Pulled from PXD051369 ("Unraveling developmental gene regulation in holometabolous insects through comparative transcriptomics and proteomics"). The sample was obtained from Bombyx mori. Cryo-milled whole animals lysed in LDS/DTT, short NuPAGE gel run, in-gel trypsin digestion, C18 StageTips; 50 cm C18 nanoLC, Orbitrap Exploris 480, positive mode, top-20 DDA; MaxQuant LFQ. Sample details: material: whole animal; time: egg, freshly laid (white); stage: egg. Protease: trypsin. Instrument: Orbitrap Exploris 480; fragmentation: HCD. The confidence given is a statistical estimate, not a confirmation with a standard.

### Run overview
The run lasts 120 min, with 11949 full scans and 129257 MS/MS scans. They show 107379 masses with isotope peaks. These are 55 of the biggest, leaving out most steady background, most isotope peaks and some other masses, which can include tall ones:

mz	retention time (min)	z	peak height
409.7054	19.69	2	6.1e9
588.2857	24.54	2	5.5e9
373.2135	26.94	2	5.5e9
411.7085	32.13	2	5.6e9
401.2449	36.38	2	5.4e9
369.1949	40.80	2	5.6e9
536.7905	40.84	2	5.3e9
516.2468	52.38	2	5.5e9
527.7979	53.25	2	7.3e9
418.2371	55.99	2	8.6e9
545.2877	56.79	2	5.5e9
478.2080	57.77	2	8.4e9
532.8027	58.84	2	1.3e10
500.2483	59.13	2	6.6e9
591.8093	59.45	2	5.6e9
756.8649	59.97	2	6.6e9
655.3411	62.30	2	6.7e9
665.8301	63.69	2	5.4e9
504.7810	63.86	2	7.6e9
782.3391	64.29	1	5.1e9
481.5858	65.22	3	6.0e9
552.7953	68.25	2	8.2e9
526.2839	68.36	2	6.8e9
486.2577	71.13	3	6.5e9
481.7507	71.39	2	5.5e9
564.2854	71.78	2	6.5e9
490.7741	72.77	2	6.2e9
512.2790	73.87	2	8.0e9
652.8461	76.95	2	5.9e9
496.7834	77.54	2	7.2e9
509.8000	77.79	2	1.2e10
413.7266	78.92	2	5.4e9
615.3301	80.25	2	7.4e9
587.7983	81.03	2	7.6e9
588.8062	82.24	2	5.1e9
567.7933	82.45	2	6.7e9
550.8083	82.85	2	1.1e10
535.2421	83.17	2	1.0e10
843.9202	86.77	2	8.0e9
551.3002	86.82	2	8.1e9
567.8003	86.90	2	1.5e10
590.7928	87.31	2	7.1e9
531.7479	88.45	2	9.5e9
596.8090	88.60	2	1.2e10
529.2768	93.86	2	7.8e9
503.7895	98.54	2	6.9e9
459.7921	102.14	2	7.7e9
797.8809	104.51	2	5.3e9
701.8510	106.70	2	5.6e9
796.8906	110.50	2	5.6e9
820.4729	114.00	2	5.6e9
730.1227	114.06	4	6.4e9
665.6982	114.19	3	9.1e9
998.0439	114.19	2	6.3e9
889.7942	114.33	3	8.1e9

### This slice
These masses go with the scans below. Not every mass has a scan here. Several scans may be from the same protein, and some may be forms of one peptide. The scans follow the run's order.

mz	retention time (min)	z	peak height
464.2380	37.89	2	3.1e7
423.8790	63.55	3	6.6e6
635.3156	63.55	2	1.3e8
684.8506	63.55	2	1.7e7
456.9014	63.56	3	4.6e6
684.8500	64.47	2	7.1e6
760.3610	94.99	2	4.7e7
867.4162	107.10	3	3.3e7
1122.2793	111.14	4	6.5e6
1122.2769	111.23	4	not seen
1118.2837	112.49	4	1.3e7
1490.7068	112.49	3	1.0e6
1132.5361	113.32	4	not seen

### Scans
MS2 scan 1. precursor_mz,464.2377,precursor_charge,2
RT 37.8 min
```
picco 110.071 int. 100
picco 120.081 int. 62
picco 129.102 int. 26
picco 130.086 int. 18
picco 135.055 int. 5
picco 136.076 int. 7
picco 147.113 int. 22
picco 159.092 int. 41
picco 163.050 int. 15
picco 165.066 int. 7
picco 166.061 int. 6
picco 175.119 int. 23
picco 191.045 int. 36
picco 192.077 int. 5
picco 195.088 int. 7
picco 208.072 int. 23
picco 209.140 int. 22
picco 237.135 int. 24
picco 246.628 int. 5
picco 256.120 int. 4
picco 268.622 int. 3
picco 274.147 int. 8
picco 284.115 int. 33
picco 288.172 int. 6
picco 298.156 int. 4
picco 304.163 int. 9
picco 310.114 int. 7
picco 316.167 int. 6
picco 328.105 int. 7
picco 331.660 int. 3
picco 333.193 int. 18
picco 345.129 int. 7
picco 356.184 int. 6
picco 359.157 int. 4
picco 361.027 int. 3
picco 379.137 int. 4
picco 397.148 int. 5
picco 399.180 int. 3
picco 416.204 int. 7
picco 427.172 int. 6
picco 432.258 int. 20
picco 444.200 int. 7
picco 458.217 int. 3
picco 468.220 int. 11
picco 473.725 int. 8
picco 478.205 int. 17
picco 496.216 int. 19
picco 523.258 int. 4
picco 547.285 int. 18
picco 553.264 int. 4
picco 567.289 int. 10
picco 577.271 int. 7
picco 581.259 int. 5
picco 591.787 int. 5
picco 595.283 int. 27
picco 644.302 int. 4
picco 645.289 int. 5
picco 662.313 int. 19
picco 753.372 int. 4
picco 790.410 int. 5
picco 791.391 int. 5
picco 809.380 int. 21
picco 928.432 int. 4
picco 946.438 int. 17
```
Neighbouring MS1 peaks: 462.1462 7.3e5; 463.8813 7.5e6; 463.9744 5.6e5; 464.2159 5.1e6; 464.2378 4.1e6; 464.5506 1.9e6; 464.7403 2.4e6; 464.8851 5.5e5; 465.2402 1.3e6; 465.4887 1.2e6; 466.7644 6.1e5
Suggested sequence: HGDSVVWK
Confidence in the match: firm
Other possibilities: none found
Protein: Egg-specific protein (693022, Q17219)
Matched peaks: 110.071 (immonium H), 159.092 (immonium W), 595.283 (b6), 129.102 (y1-H2O), 147.113 (y1), 432.258 (y3), 496.216 (b5), 130.086 (y1-NH3), 333.193 (y2), 478.205 (b5-H2O), 468.220 (a5), 567.289 (a6), 310.114 (b3), 195.088 (b2), 577.271 (b6-H2O), 316.167 (y2-NH3), 397.148 (b4), 790.410 (y7), 379.137 (b4-H2O), 359.157 (GDSV internal)

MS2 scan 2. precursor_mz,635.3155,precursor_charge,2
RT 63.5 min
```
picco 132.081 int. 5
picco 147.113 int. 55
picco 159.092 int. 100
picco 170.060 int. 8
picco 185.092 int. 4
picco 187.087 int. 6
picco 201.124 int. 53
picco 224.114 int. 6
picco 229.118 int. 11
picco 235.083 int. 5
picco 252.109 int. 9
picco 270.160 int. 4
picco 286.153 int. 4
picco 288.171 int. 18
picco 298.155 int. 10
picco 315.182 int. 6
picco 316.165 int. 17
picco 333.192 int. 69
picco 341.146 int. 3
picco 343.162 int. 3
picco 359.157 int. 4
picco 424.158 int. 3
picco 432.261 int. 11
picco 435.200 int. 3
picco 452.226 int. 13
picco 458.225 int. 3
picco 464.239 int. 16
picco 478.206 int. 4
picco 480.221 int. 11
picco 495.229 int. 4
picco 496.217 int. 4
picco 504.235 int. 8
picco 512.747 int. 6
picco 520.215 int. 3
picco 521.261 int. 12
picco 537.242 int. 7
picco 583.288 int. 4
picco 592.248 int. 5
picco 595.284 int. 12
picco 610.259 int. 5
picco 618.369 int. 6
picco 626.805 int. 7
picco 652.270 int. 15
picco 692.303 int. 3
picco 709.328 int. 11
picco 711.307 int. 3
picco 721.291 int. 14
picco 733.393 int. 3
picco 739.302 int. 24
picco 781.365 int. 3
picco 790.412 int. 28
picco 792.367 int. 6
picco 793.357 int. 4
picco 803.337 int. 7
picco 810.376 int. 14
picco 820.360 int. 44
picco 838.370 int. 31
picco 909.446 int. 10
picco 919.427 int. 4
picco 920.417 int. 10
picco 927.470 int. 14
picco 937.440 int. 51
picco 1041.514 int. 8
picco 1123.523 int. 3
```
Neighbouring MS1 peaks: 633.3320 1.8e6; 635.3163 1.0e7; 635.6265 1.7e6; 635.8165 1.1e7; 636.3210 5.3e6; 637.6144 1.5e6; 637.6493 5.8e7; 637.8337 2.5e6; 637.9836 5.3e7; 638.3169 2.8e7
Against scan 1, the neutral mass is about 342.16 Da heavier. Shared peaks include that scan's y1, y2, y3 and y7. Shifted by that mass: that scan's b2 to 537.242 (b5 here), b3 to 652.270 (b6 here), b4 to 739.302 (b7 here), b5 to 838.370 (b8 here), b6 to 937.440 (b9 here).
Suggested sequence: DINHGDSVVWK
Confidence in the match: firm
Other possibilities: none found
Protein: Egg-specific protein (693022, Q17219)
Matched peaks: 159.092 (immonium W), 333.192 (y2), 147.113 (y1), 201.124 (a2), 937.440 (b9), 820.360 (b8-H2O), 838.370 (b8), 790.412 (y7), 739.302 (b7), 316.165 (y2-NH3), 464.239 (y8++), 652.270 (b6), 927.470 (y8), 721.291 (b7-H2O), 810.376 (a8), 452.226 (a4), 521.261 (y9++), 229.118 (b2), 480.221 (b4), 432.261 (y3), 920.417 (b9-NH3), 909.446 (a9), 252.109 (NH internal), 1041.514 (y9), 626.805 (precursor-NH3++), 537.242 (b5), 315.182 (y2-H2O), 224.114 (NH-CO internal), 512.747 (y9-NH3++), 919.427 (b9-H2O), 359.157 (GDSV internal), 733.393 (y6), 1123.523 (b10), 424.158 (NHGD internal), 520.215 (b5-NH3), 711.307 (a7), 343.162 (b3)

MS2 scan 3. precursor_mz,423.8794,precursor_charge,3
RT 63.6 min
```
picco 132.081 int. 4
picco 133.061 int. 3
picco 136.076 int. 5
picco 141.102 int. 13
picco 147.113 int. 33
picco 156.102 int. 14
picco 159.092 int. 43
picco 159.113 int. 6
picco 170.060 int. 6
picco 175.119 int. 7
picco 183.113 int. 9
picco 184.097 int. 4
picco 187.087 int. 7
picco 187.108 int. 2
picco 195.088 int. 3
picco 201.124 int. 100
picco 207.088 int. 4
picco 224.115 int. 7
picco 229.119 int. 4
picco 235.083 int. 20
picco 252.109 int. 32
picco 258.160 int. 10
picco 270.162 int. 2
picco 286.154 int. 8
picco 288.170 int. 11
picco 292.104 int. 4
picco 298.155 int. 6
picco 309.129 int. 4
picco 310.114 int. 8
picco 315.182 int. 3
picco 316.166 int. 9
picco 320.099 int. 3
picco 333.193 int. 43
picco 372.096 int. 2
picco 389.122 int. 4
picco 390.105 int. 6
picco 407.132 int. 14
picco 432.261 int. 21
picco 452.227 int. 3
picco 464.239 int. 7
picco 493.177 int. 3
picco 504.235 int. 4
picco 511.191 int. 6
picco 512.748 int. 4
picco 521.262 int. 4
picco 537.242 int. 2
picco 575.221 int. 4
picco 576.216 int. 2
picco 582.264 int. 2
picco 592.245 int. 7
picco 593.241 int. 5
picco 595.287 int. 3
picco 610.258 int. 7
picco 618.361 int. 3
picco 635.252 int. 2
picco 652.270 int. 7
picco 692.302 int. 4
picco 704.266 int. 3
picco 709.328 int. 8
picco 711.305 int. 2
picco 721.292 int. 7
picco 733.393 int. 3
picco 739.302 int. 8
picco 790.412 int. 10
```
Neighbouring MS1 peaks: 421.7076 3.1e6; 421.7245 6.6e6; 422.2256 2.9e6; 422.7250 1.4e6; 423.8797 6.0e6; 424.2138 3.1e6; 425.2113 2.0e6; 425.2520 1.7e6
Same neutral mass as scan 2, at another charge and at about the same time. Recurring here: scan 2's b7, y1, y2, y3, y6, y7, y8++ and y9++.
Suggested sequence: DINHGDSVVWK
Confidence in the match: firm
Other possibilities: none found
Protein: Egg-specific protein (693022, Q17219)
Matched peaks: 201.124 (a2), 159.092 (immonium W), 333.193 (y2), 147.113 (y1), 252.109 (NH internal), 432.261 (y3), 790.412 (y7), 258.160 (VW-CO internal), 316.166 (y2-NH3), 739.302 (b7), 286.154 (VW internal), 310.114 (HGD internal), 224.115 (NH-CO internal), 652.270 (b6), 464.239 (y8++), 721.292 (b7-H2O), 159.113 (SV-CO internal), 512.748 (y9-NH3++), 309.129 (NHG internal), 521.262 (y9++), 229.119 (b2), 618.361 (y5), 315.182 (y2-H2O), 733.393 (y6), 195.088 (HG internal), 537.242 (b5), 711.305 (a7), 187.108 (SV internal)

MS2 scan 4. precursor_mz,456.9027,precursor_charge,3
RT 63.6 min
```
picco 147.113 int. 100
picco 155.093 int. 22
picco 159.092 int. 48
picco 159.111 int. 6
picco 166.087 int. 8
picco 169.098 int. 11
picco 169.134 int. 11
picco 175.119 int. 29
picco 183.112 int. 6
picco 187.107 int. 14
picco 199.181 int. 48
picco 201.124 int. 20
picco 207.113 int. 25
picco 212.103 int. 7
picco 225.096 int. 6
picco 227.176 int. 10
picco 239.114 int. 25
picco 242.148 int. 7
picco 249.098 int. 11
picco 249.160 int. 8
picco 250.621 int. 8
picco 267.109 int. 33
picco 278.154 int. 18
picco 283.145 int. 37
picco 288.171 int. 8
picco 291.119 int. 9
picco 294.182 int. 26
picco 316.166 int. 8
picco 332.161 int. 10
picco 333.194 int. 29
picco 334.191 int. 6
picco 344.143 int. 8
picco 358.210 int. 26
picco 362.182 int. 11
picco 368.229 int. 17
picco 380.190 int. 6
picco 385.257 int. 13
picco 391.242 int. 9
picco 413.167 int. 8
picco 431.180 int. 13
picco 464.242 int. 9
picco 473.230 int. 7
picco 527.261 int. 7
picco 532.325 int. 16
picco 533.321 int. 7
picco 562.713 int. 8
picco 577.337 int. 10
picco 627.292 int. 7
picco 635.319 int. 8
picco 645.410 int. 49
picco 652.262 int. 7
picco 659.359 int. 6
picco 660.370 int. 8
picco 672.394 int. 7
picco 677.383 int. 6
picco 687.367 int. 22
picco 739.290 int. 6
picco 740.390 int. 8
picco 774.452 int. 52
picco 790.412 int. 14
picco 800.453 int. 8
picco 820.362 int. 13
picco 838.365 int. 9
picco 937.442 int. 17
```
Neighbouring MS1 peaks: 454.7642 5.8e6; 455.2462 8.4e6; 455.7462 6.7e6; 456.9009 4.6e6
Compared with scan 2, this peptide measures about 99.07 Da heavier. The two peak together, so the shorter may have broken off the longer in the ion source. Shared peaks include scan 2's y1, y2, y7 and y8++. Shifted by that mass: scan 2's b7 to 838.365 (b8 here), b8 to 937.442 (b9 here).
Suggested sequence: VDINHGDSVVWK
Confidence in the match: firm
Other possibilities: none found
Protein: Egg-specific protein (693022, Q17219)
Matched peaks: 147.113 (y1), 159.092 (immonium W), 333.194 (y2), 937.442 (b9), 187.107 (a2), 790.412 (y7), 820.362 (b8-H2O), 464.242 (y8++), 838.365 (b8), 316.166 (y2-NH3), 635.319 (y11++)

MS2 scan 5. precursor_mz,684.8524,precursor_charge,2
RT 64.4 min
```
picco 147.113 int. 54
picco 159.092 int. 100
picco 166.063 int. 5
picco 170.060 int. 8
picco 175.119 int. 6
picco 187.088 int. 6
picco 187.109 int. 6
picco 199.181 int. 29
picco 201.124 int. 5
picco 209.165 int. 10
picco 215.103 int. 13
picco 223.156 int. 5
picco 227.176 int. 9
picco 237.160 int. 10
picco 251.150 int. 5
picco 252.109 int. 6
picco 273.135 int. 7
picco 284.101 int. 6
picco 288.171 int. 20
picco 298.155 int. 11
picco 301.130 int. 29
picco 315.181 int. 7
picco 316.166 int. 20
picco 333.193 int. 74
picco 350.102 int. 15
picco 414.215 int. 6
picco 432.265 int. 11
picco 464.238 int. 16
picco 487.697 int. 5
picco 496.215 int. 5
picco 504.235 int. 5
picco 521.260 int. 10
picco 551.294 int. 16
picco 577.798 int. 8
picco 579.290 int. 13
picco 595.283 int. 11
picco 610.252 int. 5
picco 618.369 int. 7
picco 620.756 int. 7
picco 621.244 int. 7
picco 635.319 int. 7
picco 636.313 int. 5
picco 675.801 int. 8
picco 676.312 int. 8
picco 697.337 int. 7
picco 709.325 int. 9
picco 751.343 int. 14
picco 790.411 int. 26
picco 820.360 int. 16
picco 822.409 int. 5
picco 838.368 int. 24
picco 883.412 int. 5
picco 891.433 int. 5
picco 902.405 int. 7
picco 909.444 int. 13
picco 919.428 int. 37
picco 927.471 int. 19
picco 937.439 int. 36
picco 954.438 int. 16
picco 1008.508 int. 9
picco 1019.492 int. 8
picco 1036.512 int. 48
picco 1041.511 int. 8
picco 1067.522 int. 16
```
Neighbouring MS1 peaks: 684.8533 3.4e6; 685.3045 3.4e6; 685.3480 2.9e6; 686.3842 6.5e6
Same neutral mass as scan 4, in a different charge state. Recurring here: that scan's b8, b9, y1, y2, y7, y8++ and y11++.
Suggested sequence: VDINHGDSVVWK
Confidence in the match: firm
Other possibilities: none found
Protein: Egg-specific protein (693022, Q17219)
Matched peaks: 159.092 (immonium W), 333.193 (y2), 147.113 (y1), 1036.512 (b10), 919.428 (b9-H2O), 937.439 (b9), 790.411 (y7), 838.368 (b8), 316.166 (y2-NH3), 927.471 (y8), 464.238 (y8++), 551.294 (a5), 820.360 (b8-H2O), 751.343 (b7), 215.103 (b2), 909.444 (a9), 579.290 (b5), 432.265 (y3), 521.260 (y9++), 1008.508 (a10), 1041.511 (y9), 1019.492 (b10-NH3), 577.798 (y10++), 315.181 (y2-H2O), 618.369 (y5), 635.319 (y11++), 187.109 (a2), 252.109 (NH internal), 636.313 (b6)

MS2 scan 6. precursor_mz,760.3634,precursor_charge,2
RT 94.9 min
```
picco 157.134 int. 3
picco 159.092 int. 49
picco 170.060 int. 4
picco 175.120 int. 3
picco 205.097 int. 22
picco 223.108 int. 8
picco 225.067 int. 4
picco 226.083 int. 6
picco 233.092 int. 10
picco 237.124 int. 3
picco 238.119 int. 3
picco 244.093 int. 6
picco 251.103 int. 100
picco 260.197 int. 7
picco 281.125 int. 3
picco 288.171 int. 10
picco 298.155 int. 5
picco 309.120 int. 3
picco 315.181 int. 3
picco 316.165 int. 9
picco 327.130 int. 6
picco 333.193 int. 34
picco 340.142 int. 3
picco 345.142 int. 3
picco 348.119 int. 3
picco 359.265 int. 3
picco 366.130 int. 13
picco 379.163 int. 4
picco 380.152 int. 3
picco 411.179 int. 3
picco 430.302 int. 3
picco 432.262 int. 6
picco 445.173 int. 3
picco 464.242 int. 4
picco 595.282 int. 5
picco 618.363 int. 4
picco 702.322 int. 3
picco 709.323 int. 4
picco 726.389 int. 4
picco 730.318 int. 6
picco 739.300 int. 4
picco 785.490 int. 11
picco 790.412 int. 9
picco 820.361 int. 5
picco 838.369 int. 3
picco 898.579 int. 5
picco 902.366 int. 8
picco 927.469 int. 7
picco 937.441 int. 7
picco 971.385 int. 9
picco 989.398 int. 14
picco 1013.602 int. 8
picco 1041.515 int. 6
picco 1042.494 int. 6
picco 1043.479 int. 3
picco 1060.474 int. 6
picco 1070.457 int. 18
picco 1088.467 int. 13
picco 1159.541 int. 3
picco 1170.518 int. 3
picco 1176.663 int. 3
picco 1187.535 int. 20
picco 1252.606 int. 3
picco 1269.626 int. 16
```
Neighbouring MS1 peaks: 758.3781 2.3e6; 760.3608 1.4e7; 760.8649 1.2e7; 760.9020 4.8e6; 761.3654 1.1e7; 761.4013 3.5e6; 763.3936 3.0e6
Compared with scan 5, this peptide measures about 151.02 Da heavier. Recurring here: scan 5's y2, y3, y5, y7, y8, y8++ and y9. Moved by the same mass: that scan's b2 to 366.130 (b3 here), b5 to 730.318 (b6 here), b7 to 902.366 (b8 here), b8 to 989.398 (b9 here), b9 to 1088.467 (b10 here).
Suggested sequence: EVDINHGDSVVWK with a sodium ion in place of a proton (+21.982 Da) (unlocalised)
Confidence in the match: good
Other possibilities: none found
Protein: Egg-specific protein (693022, Q17219)
Matched peaks: 251.103 (b2), 159.092 (immonium W), 333.193 (y2), 1187.535 (b11), 1070.457 (b10-H2O), 1269.626 (y11), 989.398 (b9), 1088.467 (b10), 366.130 (b3), 233.092 (b2-H2O), 316.165 (y2-NH3), 790.412 (y7), 971.385 (b9-H2O), 902.366 (b8), 223.108 (a2), 927.469 (y8), 730.318 (b6), 432.262 (y3), 1041.515 (y9), 1060.474 (a10), 618.363 (y5), 464.242 (y8++), 1170.518 (b11-NH3), 348.119 (b3-H2O), 1252.606 (y11-NH3), 1159.541 (a11), 315.181 (y2-H2O), 702.322 (a6)

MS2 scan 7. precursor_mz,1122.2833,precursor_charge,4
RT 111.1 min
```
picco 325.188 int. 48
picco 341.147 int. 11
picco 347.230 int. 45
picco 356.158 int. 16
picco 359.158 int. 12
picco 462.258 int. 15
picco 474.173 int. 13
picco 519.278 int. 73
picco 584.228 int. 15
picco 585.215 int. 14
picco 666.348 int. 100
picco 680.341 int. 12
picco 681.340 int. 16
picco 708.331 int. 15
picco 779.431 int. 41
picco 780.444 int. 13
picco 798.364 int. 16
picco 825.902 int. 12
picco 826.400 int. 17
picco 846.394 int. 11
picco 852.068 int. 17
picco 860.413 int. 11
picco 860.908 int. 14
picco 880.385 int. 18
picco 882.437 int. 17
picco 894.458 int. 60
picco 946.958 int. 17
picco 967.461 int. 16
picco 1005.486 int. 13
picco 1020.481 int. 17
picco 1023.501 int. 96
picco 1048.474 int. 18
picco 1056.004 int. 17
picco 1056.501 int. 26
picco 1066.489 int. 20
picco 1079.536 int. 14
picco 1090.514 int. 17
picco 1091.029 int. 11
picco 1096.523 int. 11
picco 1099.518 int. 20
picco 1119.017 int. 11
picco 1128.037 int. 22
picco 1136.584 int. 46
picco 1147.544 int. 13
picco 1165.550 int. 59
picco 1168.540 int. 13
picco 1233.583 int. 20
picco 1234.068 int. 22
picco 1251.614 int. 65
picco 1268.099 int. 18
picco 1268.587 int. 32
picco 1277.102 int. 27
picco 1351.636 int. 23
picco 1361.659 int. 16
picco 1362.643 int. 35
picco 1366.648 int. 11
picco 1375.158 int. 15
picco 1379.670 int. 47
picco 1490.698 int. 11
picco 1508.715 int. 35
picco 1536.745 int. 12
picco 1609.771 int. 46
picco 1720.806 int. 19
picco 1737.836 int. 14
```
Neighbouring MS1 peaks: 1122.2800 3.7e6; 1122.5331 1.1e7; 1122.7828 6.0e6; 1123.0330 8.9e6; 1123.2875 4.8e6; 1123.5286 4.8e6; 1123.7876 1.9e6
Suggested sequence: EVDINHGDSVVWK(cam)NIEM(ox)ASGPNSPVQTEQDIEDIFGDSLK
Confidence in the match: good
Other possibilities: none found
Protein: Egg-specific protein (693022, Q17219)
Matched peaks: 666.348 (y6), 1023.501 (y9), 519.278 (y5), 1251.614 (y11), 894.458 (y8), 1165.550 (b11), 325.188 (PVQ internal), 1379.670 (y12), 1609.771 (y14), 1136.584 (y10), 347.230 (y3), 779.431 (y7), 1362.643 (y12-NH3), 1508.715 (y13), 1268.587 (b23-NH3++), 1277.102 (b23++), 1056.501 (b18++ isotope), 1351.636 (b12), 1128.037 (b20++), 1233.583 (b22++), 1099.518 (b19++), 1066.489 (b10), 1720.806 (y15-NH3), 880.385 (b8), 1268.099 (b23-H2O++), 1048.474 (b10-H2O), 946.958 (b16++), 1056.004 (b18++), 1090.514 (b19-H2O++), 882.437 (b15++), 1020.481 (b17++), 826.400 (b14++ isotope), 967.461 (y17++), 1361.659 (y12-H2O), 356.158 (SGPN internal), 681.340 (y12-H2O++), 708.331 (b6), 1375.158 (b25++), 462.258 (y4), 1737.836 (y15), 860.908 (y15-NH3++), 1005.486 (y9-H2O), 1147.544 (b11-H2O), 825.902 (b14++), 359.158 (QTE internal), 680.341 (a6), 1536.745 (b13), 1490.698 (y13-H2O), 860.413 (y15-H2O++), 1119.017 (b20-H2O++), 1366.648 (b25-NH3++), 341.147 (QTE-H2O internal)

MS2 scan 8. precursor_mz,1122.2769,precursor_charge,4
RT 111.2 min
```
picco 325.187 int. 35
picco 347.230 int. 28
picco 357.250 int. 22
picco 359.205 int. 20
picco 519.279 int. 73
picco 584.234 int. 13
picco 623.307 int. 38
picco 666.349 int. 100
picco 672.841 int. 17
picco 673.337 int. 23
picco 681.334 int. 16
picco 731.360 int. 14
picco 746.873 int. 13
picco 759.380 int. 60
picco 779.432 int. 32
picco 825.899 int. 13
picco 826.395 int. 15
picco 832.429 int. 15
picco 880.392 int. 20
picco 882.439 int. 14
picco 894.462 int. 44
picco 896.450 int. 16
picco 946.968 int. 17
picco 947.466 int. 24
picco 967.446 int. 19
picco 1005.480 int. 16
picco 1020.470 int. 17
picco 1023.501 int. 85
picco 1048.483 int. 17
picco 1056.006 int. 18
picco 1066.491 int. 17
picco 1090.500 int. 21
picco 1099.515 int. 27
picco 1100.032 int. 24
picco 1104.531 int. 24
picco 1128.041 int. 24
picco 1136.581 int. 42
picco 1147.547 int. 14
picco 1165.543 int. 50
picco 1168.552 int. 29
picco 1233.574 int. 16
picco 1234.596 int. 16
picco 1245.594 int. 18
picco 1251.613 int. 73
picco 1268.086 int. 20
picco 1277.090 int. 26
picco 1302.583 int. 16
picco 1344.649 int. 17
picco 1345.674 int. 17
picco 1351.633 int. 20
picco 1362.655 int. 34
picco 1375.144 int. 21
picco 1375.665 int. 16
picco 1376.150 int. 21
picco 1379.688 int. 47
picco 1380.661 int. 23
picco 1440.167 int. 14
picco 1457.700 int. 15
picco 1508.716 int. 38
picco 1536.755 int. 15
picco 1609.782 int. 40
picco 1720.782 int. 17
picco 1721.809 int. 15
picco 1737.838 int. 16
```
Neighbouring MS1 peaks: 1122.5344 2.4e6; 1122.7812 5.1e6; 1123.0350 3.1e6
Same precursor as scan 7 and at about the same time. Shared peaks include scan 7's y8, y9, y10, y11, y12, y13, y14 and y15.
Suggested sequence: EVDINHGDSVVWK(cam)NIEM(ox)ASGPNSPVQTEQDIEDIFGDSLK
Confidence in the match: good
Other possibilities: none found
Protein: Egg-specific protein (693022, Q17219)
Matched peaks: 666.349 (y6), 1023.501 (y9), 519.279 (y5), 1251.613 (y11), 1165.543 (b11), 1379.688 (y12), 894.462 (y8), 1136.581 (y10), 1609.782 (y14), 1508.716 (y13), 325.187 (PVQ internal), 1362.655 (y12-NH3), 779.432 (y7), 347.230 (y3), 1099.515 (b19++), 1277.090 (b23++), 947.466 (b16++ isotope), 1128.041 (b20++), 1090.500 (b19-H2O++), 1375.144 (b25++), 880.392 (b8), 1268.086 (b23-H2O++), 1351.633 (b12), 1056.006 (b18++), 1066.491 (b10), 1720.782 (y15-NH3), 946.968 (b16++), 1048.483 (b10-H2O), 1020.470 (b17++), 1233.574 (b22++), 1234.596 (y11-NH3), 1005.480 (y9-H2O), 1737.838 (y15), 681.334 (y12-H2O++), 826.395 (b14++ isotope), 1536.755 (b13), 882.439 (b15++), 1147.547 (b11-H2O), 825.899 (b14++)

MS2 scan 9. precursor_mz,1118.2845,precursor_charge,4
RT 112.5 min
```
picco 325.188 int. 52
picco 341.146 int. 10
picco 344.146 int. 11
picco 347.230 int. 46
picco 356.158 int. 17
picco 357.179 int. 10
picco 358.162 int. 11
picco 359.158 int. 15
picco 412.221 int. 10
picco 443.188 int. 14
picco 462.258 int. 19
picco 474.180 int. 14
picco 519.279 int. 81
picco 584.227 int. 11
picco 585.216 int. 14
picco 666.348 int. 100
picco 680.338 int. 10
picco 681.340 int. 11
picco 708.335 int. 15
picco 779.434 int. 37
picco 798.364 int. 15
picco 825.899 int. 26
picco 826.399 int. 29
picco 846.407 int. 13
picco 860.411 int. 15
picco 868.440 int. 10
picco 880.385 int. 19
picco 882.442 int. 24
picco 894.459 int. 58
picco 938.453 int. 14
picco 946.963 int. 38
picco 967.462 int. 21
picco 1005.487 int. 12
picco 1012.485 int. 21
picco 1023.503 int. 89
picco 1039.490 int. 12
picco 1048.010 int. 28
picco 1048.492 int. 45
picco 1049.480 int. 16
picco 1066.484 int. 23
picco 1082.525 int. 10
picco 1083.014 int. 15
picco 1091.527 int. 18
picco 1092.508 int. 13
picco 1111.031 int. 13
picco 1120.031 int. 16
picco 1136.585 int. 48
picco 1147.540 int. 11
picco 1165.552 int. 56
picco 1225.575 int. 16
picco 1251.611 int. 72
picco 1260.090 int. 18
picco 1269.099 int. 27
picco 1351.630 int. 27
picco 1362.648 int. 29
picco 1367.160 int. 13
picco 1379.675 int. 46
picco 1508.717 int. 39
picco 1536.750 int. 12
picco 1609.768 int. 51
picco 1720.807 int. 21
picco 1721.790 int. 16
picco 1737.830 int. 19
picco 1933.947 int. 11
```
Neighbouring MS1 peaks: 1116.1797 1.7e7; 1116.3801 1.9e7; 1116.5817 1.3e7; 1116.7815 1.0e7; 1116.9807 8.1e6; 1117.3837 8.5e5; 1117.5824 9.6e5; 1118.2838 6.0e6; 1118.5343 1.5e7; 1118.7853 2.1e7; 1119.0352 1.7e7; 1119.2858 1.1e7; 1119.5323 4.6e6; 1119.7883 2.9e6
Against scan 8, the neutral mass is about 15.97 Da lighter. The peaks in common include that scan's y8, y9, y10, y11, y12, y13, y14 and y15. Shifted by that mass, divided by the ion's charge: that scan's b17++ to 1012.485, b18++ to 1048.010, b19++ to 1091.527, b20++ to 1120.031, b22++ to 1225.575.
Suggested sequence: EVDINHGDSVVWK(cam)NIEMASGPNSPVQTEQDIEDIFGDSLK
Confidence in the match: good
Other possibilities: none found
Protein: Egg-specific protein (693022, Q17219)
Matched peaks: 666.348 (y6), 1023.503 (y9), 519.279 (y5), 1251.611 (y11), 894.459 (y8), 1165.552 (b11), 325.188 (PVQ internal), 1609.768 (y14), 1136.585 (y10), 1379.675 (y12), 347.230 (y3), 1508.717 (y13), 946.963 (b16++), 779.434 (y7), 826.399 (b14++ isotope), 1362.648 (y12-NH3), 1048.010 (b18++), 1269.099 (b23++), 1351.630 (b12), 825.899 (b14++), 882.442 (b15++), 1066.484 (b10), 1720.807 (y15-NH3), 1012.485 (b17++), 462.258 (y4), 1737.830 (y15), 880.385 (b8), 1091.527 (b19++), 1260.090 (b23-H2O++), 356.158 (SGPN internal), 1225.575 (b22++), 1120.031 (b20++), 708.335 (b6), 1083.014 (b19-NH3++), 860.411 (y15-H2O++), 359.158 (QTE internal), 938.453 (b16-NH3++), 1367.160 (b25++), 846.407 (b23+++), 1111.031 (b20-H2O++), 1005.487 (y9-H2O), 1536.750 (b13), 1039.490 (b18-NH3++), 344.146 (b3), 681.340 (y12-H2O++), 1147.540 (b11-H2O), 1933.947 (y17), 358.162 (DIE internal), 1082.525 (b19-H2O++), 680.338 (a6), 357.179 (NIE internal), 341.146 (QTE-H2O internal), 412.221 (SPVQ internal)

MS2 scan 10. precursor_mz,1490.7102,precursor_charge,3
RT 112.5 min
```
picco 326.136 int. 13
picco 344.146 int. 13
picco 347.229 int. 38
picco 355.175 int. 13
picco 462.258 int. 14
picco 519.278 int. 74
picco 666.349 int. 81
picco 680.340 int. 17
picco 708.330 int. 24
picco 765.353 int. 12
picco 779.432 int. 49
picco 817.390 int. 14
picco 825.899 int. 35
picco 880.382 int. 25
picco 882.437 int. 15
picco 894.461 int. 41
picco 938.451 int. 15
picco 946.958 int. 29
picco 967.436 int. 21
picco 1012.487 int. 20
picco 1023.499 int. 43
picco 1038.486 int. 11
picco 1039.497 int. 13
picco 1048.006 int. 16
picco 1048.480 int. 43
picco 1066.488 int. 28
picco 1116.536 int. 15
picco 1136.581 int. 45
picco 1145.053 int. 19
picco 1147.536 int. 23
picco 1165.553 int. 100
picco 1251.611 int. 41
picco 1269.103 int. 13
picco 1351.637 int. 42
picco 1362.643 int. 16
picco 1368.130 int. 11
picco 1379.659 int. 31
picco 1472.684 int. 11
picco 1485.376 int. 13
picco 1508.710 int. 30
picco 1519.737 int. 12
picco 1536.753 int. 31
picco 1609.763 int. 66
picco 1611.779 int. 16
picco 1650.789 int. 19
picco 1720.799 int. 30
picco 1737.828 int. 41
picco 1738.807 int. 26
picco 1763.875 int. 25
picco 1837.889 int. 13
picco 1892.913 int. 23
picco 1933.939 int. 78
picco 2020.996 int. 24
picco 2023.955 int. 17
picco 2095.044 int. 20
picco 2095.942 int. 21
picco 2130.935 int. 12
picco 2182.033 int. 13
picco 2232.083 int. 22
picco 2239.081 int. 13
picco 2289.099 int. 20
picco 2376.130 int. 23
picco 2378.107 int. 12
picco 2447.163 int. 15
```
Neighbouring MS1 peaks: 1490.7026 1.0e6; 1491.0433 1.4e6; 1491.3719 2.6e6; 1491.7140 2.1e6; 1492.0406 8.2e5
Same neutral mass as scan 9, at another charge and at about the same time. Shared peaks include that scan's y9, y10, y11, y12, y13, y14, y15 and y17.
Suggested sequence: EVDINHGDSVVWK(cam)NIEMASGPNSPVQTEQDIEDIFGDSLK
Confidence in the match: good
Other possibilities: none found
Protein: Egg-specific protein (693022, Q17219)
Matched peaks: 1165.553 (b11), 666.349 (y6), 1933.939 (y17), 519.278 (y5), 1609.763 (y14), 779.432 (y7), 1136.581 (y10), 1023.499 (y9), 1048.480 (b10-H2O), 1351.637 (b12), 1737.828 (y15), 894.461 (y8), 1251.611 (y11), 347.229 (y3), 825.899 (b14++), 1379.659 (y12), 1536.753 (b13), 1508.710 (y13), 1720.799 (y15-NH3), 946.958 (b16++), 1066.488 (b10), 880.382 (b8), 1763.875 (b15), 708.330 (b6), 2020.996 (y18), 2376.130 (y22), 1147.536 (b11-H2O), 1892.913 (b16), 2232.083 (y20), 2289.099 (y21), 1012.487 (b17++), 1650.789 (b14), 1145.053 (y21++), 2023.955 (b17), 680.340 (a6), 1048.006 (b18++), 1362.643 (y12-NH3), 938.451 (b16-NH3++), 1116.536 (y20++), 882.437 (b15++), 2447.163 (y23), 817.390 (b14-NH3++), 462.258 (y4), 344.146 (b3), 326.136 (b3-H2O), 2239.081 (b20), 1039.497 (b18-NH3++), 1269.103 (b23++), 2182.033 (b19), 1519.737 (b13-NH3), 765.353 (b7), 1472.684 (b27-H2O++), 1038.486 (a10)

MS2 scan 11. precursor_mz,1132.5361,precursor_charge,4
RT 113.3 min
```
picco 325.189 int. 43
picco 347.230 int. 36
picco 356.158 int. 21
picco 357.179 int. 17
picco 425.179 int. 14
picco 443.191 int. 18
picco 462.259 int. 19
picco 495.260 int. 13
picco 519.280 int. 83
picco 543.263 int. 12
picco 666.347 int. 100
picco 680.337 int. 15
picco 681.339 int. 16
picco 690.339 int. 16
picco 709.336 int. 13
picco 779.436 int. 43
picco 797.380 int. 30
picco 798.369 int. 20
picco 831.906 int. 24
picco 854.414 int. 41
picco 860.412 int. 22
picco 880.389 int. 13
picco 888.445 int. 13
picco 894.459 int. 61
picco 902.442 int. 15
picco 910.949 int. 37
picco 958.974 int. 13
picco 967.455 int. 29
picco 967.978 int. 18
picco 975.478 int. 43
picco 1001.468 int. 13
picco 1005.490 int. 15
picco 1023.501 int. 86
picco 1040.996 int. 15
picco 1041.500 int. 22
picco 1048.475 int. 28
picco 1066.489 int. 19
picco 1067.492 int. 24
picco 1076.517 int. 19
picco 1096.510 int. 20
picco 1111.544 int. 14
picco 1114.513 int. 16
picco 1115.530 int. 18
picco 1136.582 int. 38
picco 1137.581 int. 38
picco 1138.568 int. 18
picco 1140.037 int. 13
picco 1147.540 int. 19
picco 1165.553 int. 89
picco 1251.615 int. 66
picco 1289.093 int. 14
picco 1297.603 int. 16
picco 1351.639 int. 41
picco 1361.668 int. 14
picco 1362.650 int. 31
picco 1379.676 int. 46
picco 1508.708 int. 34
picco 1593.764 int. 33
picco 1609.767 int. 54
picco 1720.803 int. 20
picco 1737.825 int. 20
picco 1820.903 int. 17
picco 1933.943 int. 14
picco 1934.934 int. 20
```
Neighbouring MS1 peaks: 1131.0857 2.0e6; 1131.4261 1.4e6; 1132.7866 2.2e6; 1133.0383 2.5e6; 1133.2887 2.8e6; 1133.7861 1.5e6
Compared with scan 9, this peptide measures about 57.01 Da heavier. Shared peaks include scan 9's y9, y10, y11, y12, y13, y14, y15 and y17. Shifted by that mass, divided by the ion's charge: that scan's b13 to 1593.764, b14++ to 854.414, b15++ to 910.949, b16++ to 975.478, b17++ to 1040.996.
Suggested sequence: EVDINHGDSVVWK(glut)NIEMASGPNSPVQTEQDIEDIFGDSLK
Confidence in the match: good
Other possibilities: none found
Protein: Egg-specific protein (693022, Q17219)
Matched peaks: 666.347 (y6), 1165.553 (b11), 1023.501 (y9), 519.280 (y5), 1251.615 (y11), 894.459 (y8), 1609.767 (y14), 1379.676 (y12), 325.189 (PVQ internal), 975.478 (b16++), 779.436 (y7), 1351.639 (b12), 854.414 (b14++), 1137.581 (y10 isotope), 1136.582 (y10), 910.949 (b15++), 347.230 (y3), 1508.708 (y13), 1593.764 (b13), 1362.650 (y12-NH3), 797.380 (b13++), 1048.475 (b10-H2O), 1067.492 (b18-H2O++), 1041.500 (b17++ isotope), 860.412 (y15-H2O++), 356.158 (SGPN internal), 798.369 (b21+++), 1737.825 (y15), 1720.803 (y15-NH3), 1934.934 (y17 isotope), 1066.489 (b10), 1076.517 (b18++), 462.259 (y4), 1147.540 (b11-H2O), 1820.903 (b15), 357.179 (K(glut)N internal), 681.339 (y12-H2O++), 1297.603 (b23++), 690.339 (y12++), 1005.490 (y9-H2O), 1040.996 (b17++), 902.442 (b15-NH3++), 1933.943 (y17), 1361.668 (y12-H2O), 1289.093 (b23-NH3++), 958.974 (y17-NH3++), 1140.037 (b20-NH3++), 880.389 (b8), 495.260 (PNSPV internal)

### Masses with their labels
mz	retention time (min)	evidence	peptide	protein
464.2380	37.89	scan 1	HGDSVVWK	Egg-specific protein (Q17219)
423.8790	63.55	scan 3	DINHGDSVVWK	Egg-specific protein (Q17219)
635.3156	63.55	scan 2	DINHGDSVVWK	Egg-specific protein (Q17219)
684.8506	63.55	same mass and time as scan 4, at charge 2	VDINHGDSVVWK	Egg-specific protein (Q17219)
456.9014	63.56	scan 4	VDINHGDSVVWK	Egg-specific protein (Q17219)
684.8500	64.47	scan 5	VDINHGDSVVWK	Egg-specific protein (Q17219)
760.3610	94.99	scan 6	EVDINHGDSVVWK and a sodium ion in place of a proton (+21.982 Da), position not fixed by the fragments	Egg-specific protein (Q17219)
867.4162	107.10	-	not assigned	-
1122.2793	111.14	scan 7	EVDINHGDSVVWK(cam)NIEM(ox)ASGPNSPVQTEQDIEDIFGDSLK	Egg-specific protein (Q17219)
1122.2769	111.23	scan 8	EVDINHGDSVVWK(cam)NIEM(ox)ASGPNSPVQTEQDIEDIFGDSLK	Egg-specific protein (Q17219)
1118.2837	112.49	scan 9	EVDINHGDSVVWK(cam)NIEMASGPNSPVQTEQDIEDIFGDSLK	Egg-specific protein (Q17219)
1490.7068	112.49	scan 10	EVDINHGDSVVWK(cam)NIEMASGPNSPVQTEQDIEDIFGDSLK	Egg-specific protein (Q17219)
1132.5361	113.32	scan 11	EVDINHGDSVVWK(glut)NIEMASGPNSPVQTEQDIEDIFGDSLK	Egg-specific protein (Q17219)

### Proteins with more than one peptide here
- Scans 1, 2, 3, 4, 5, 6, 7, 8, 9, 10 and 11: 5 peptides of Egg-specific protein (693022, Q17219). These scans cover residues 120-159 of its 559 residues.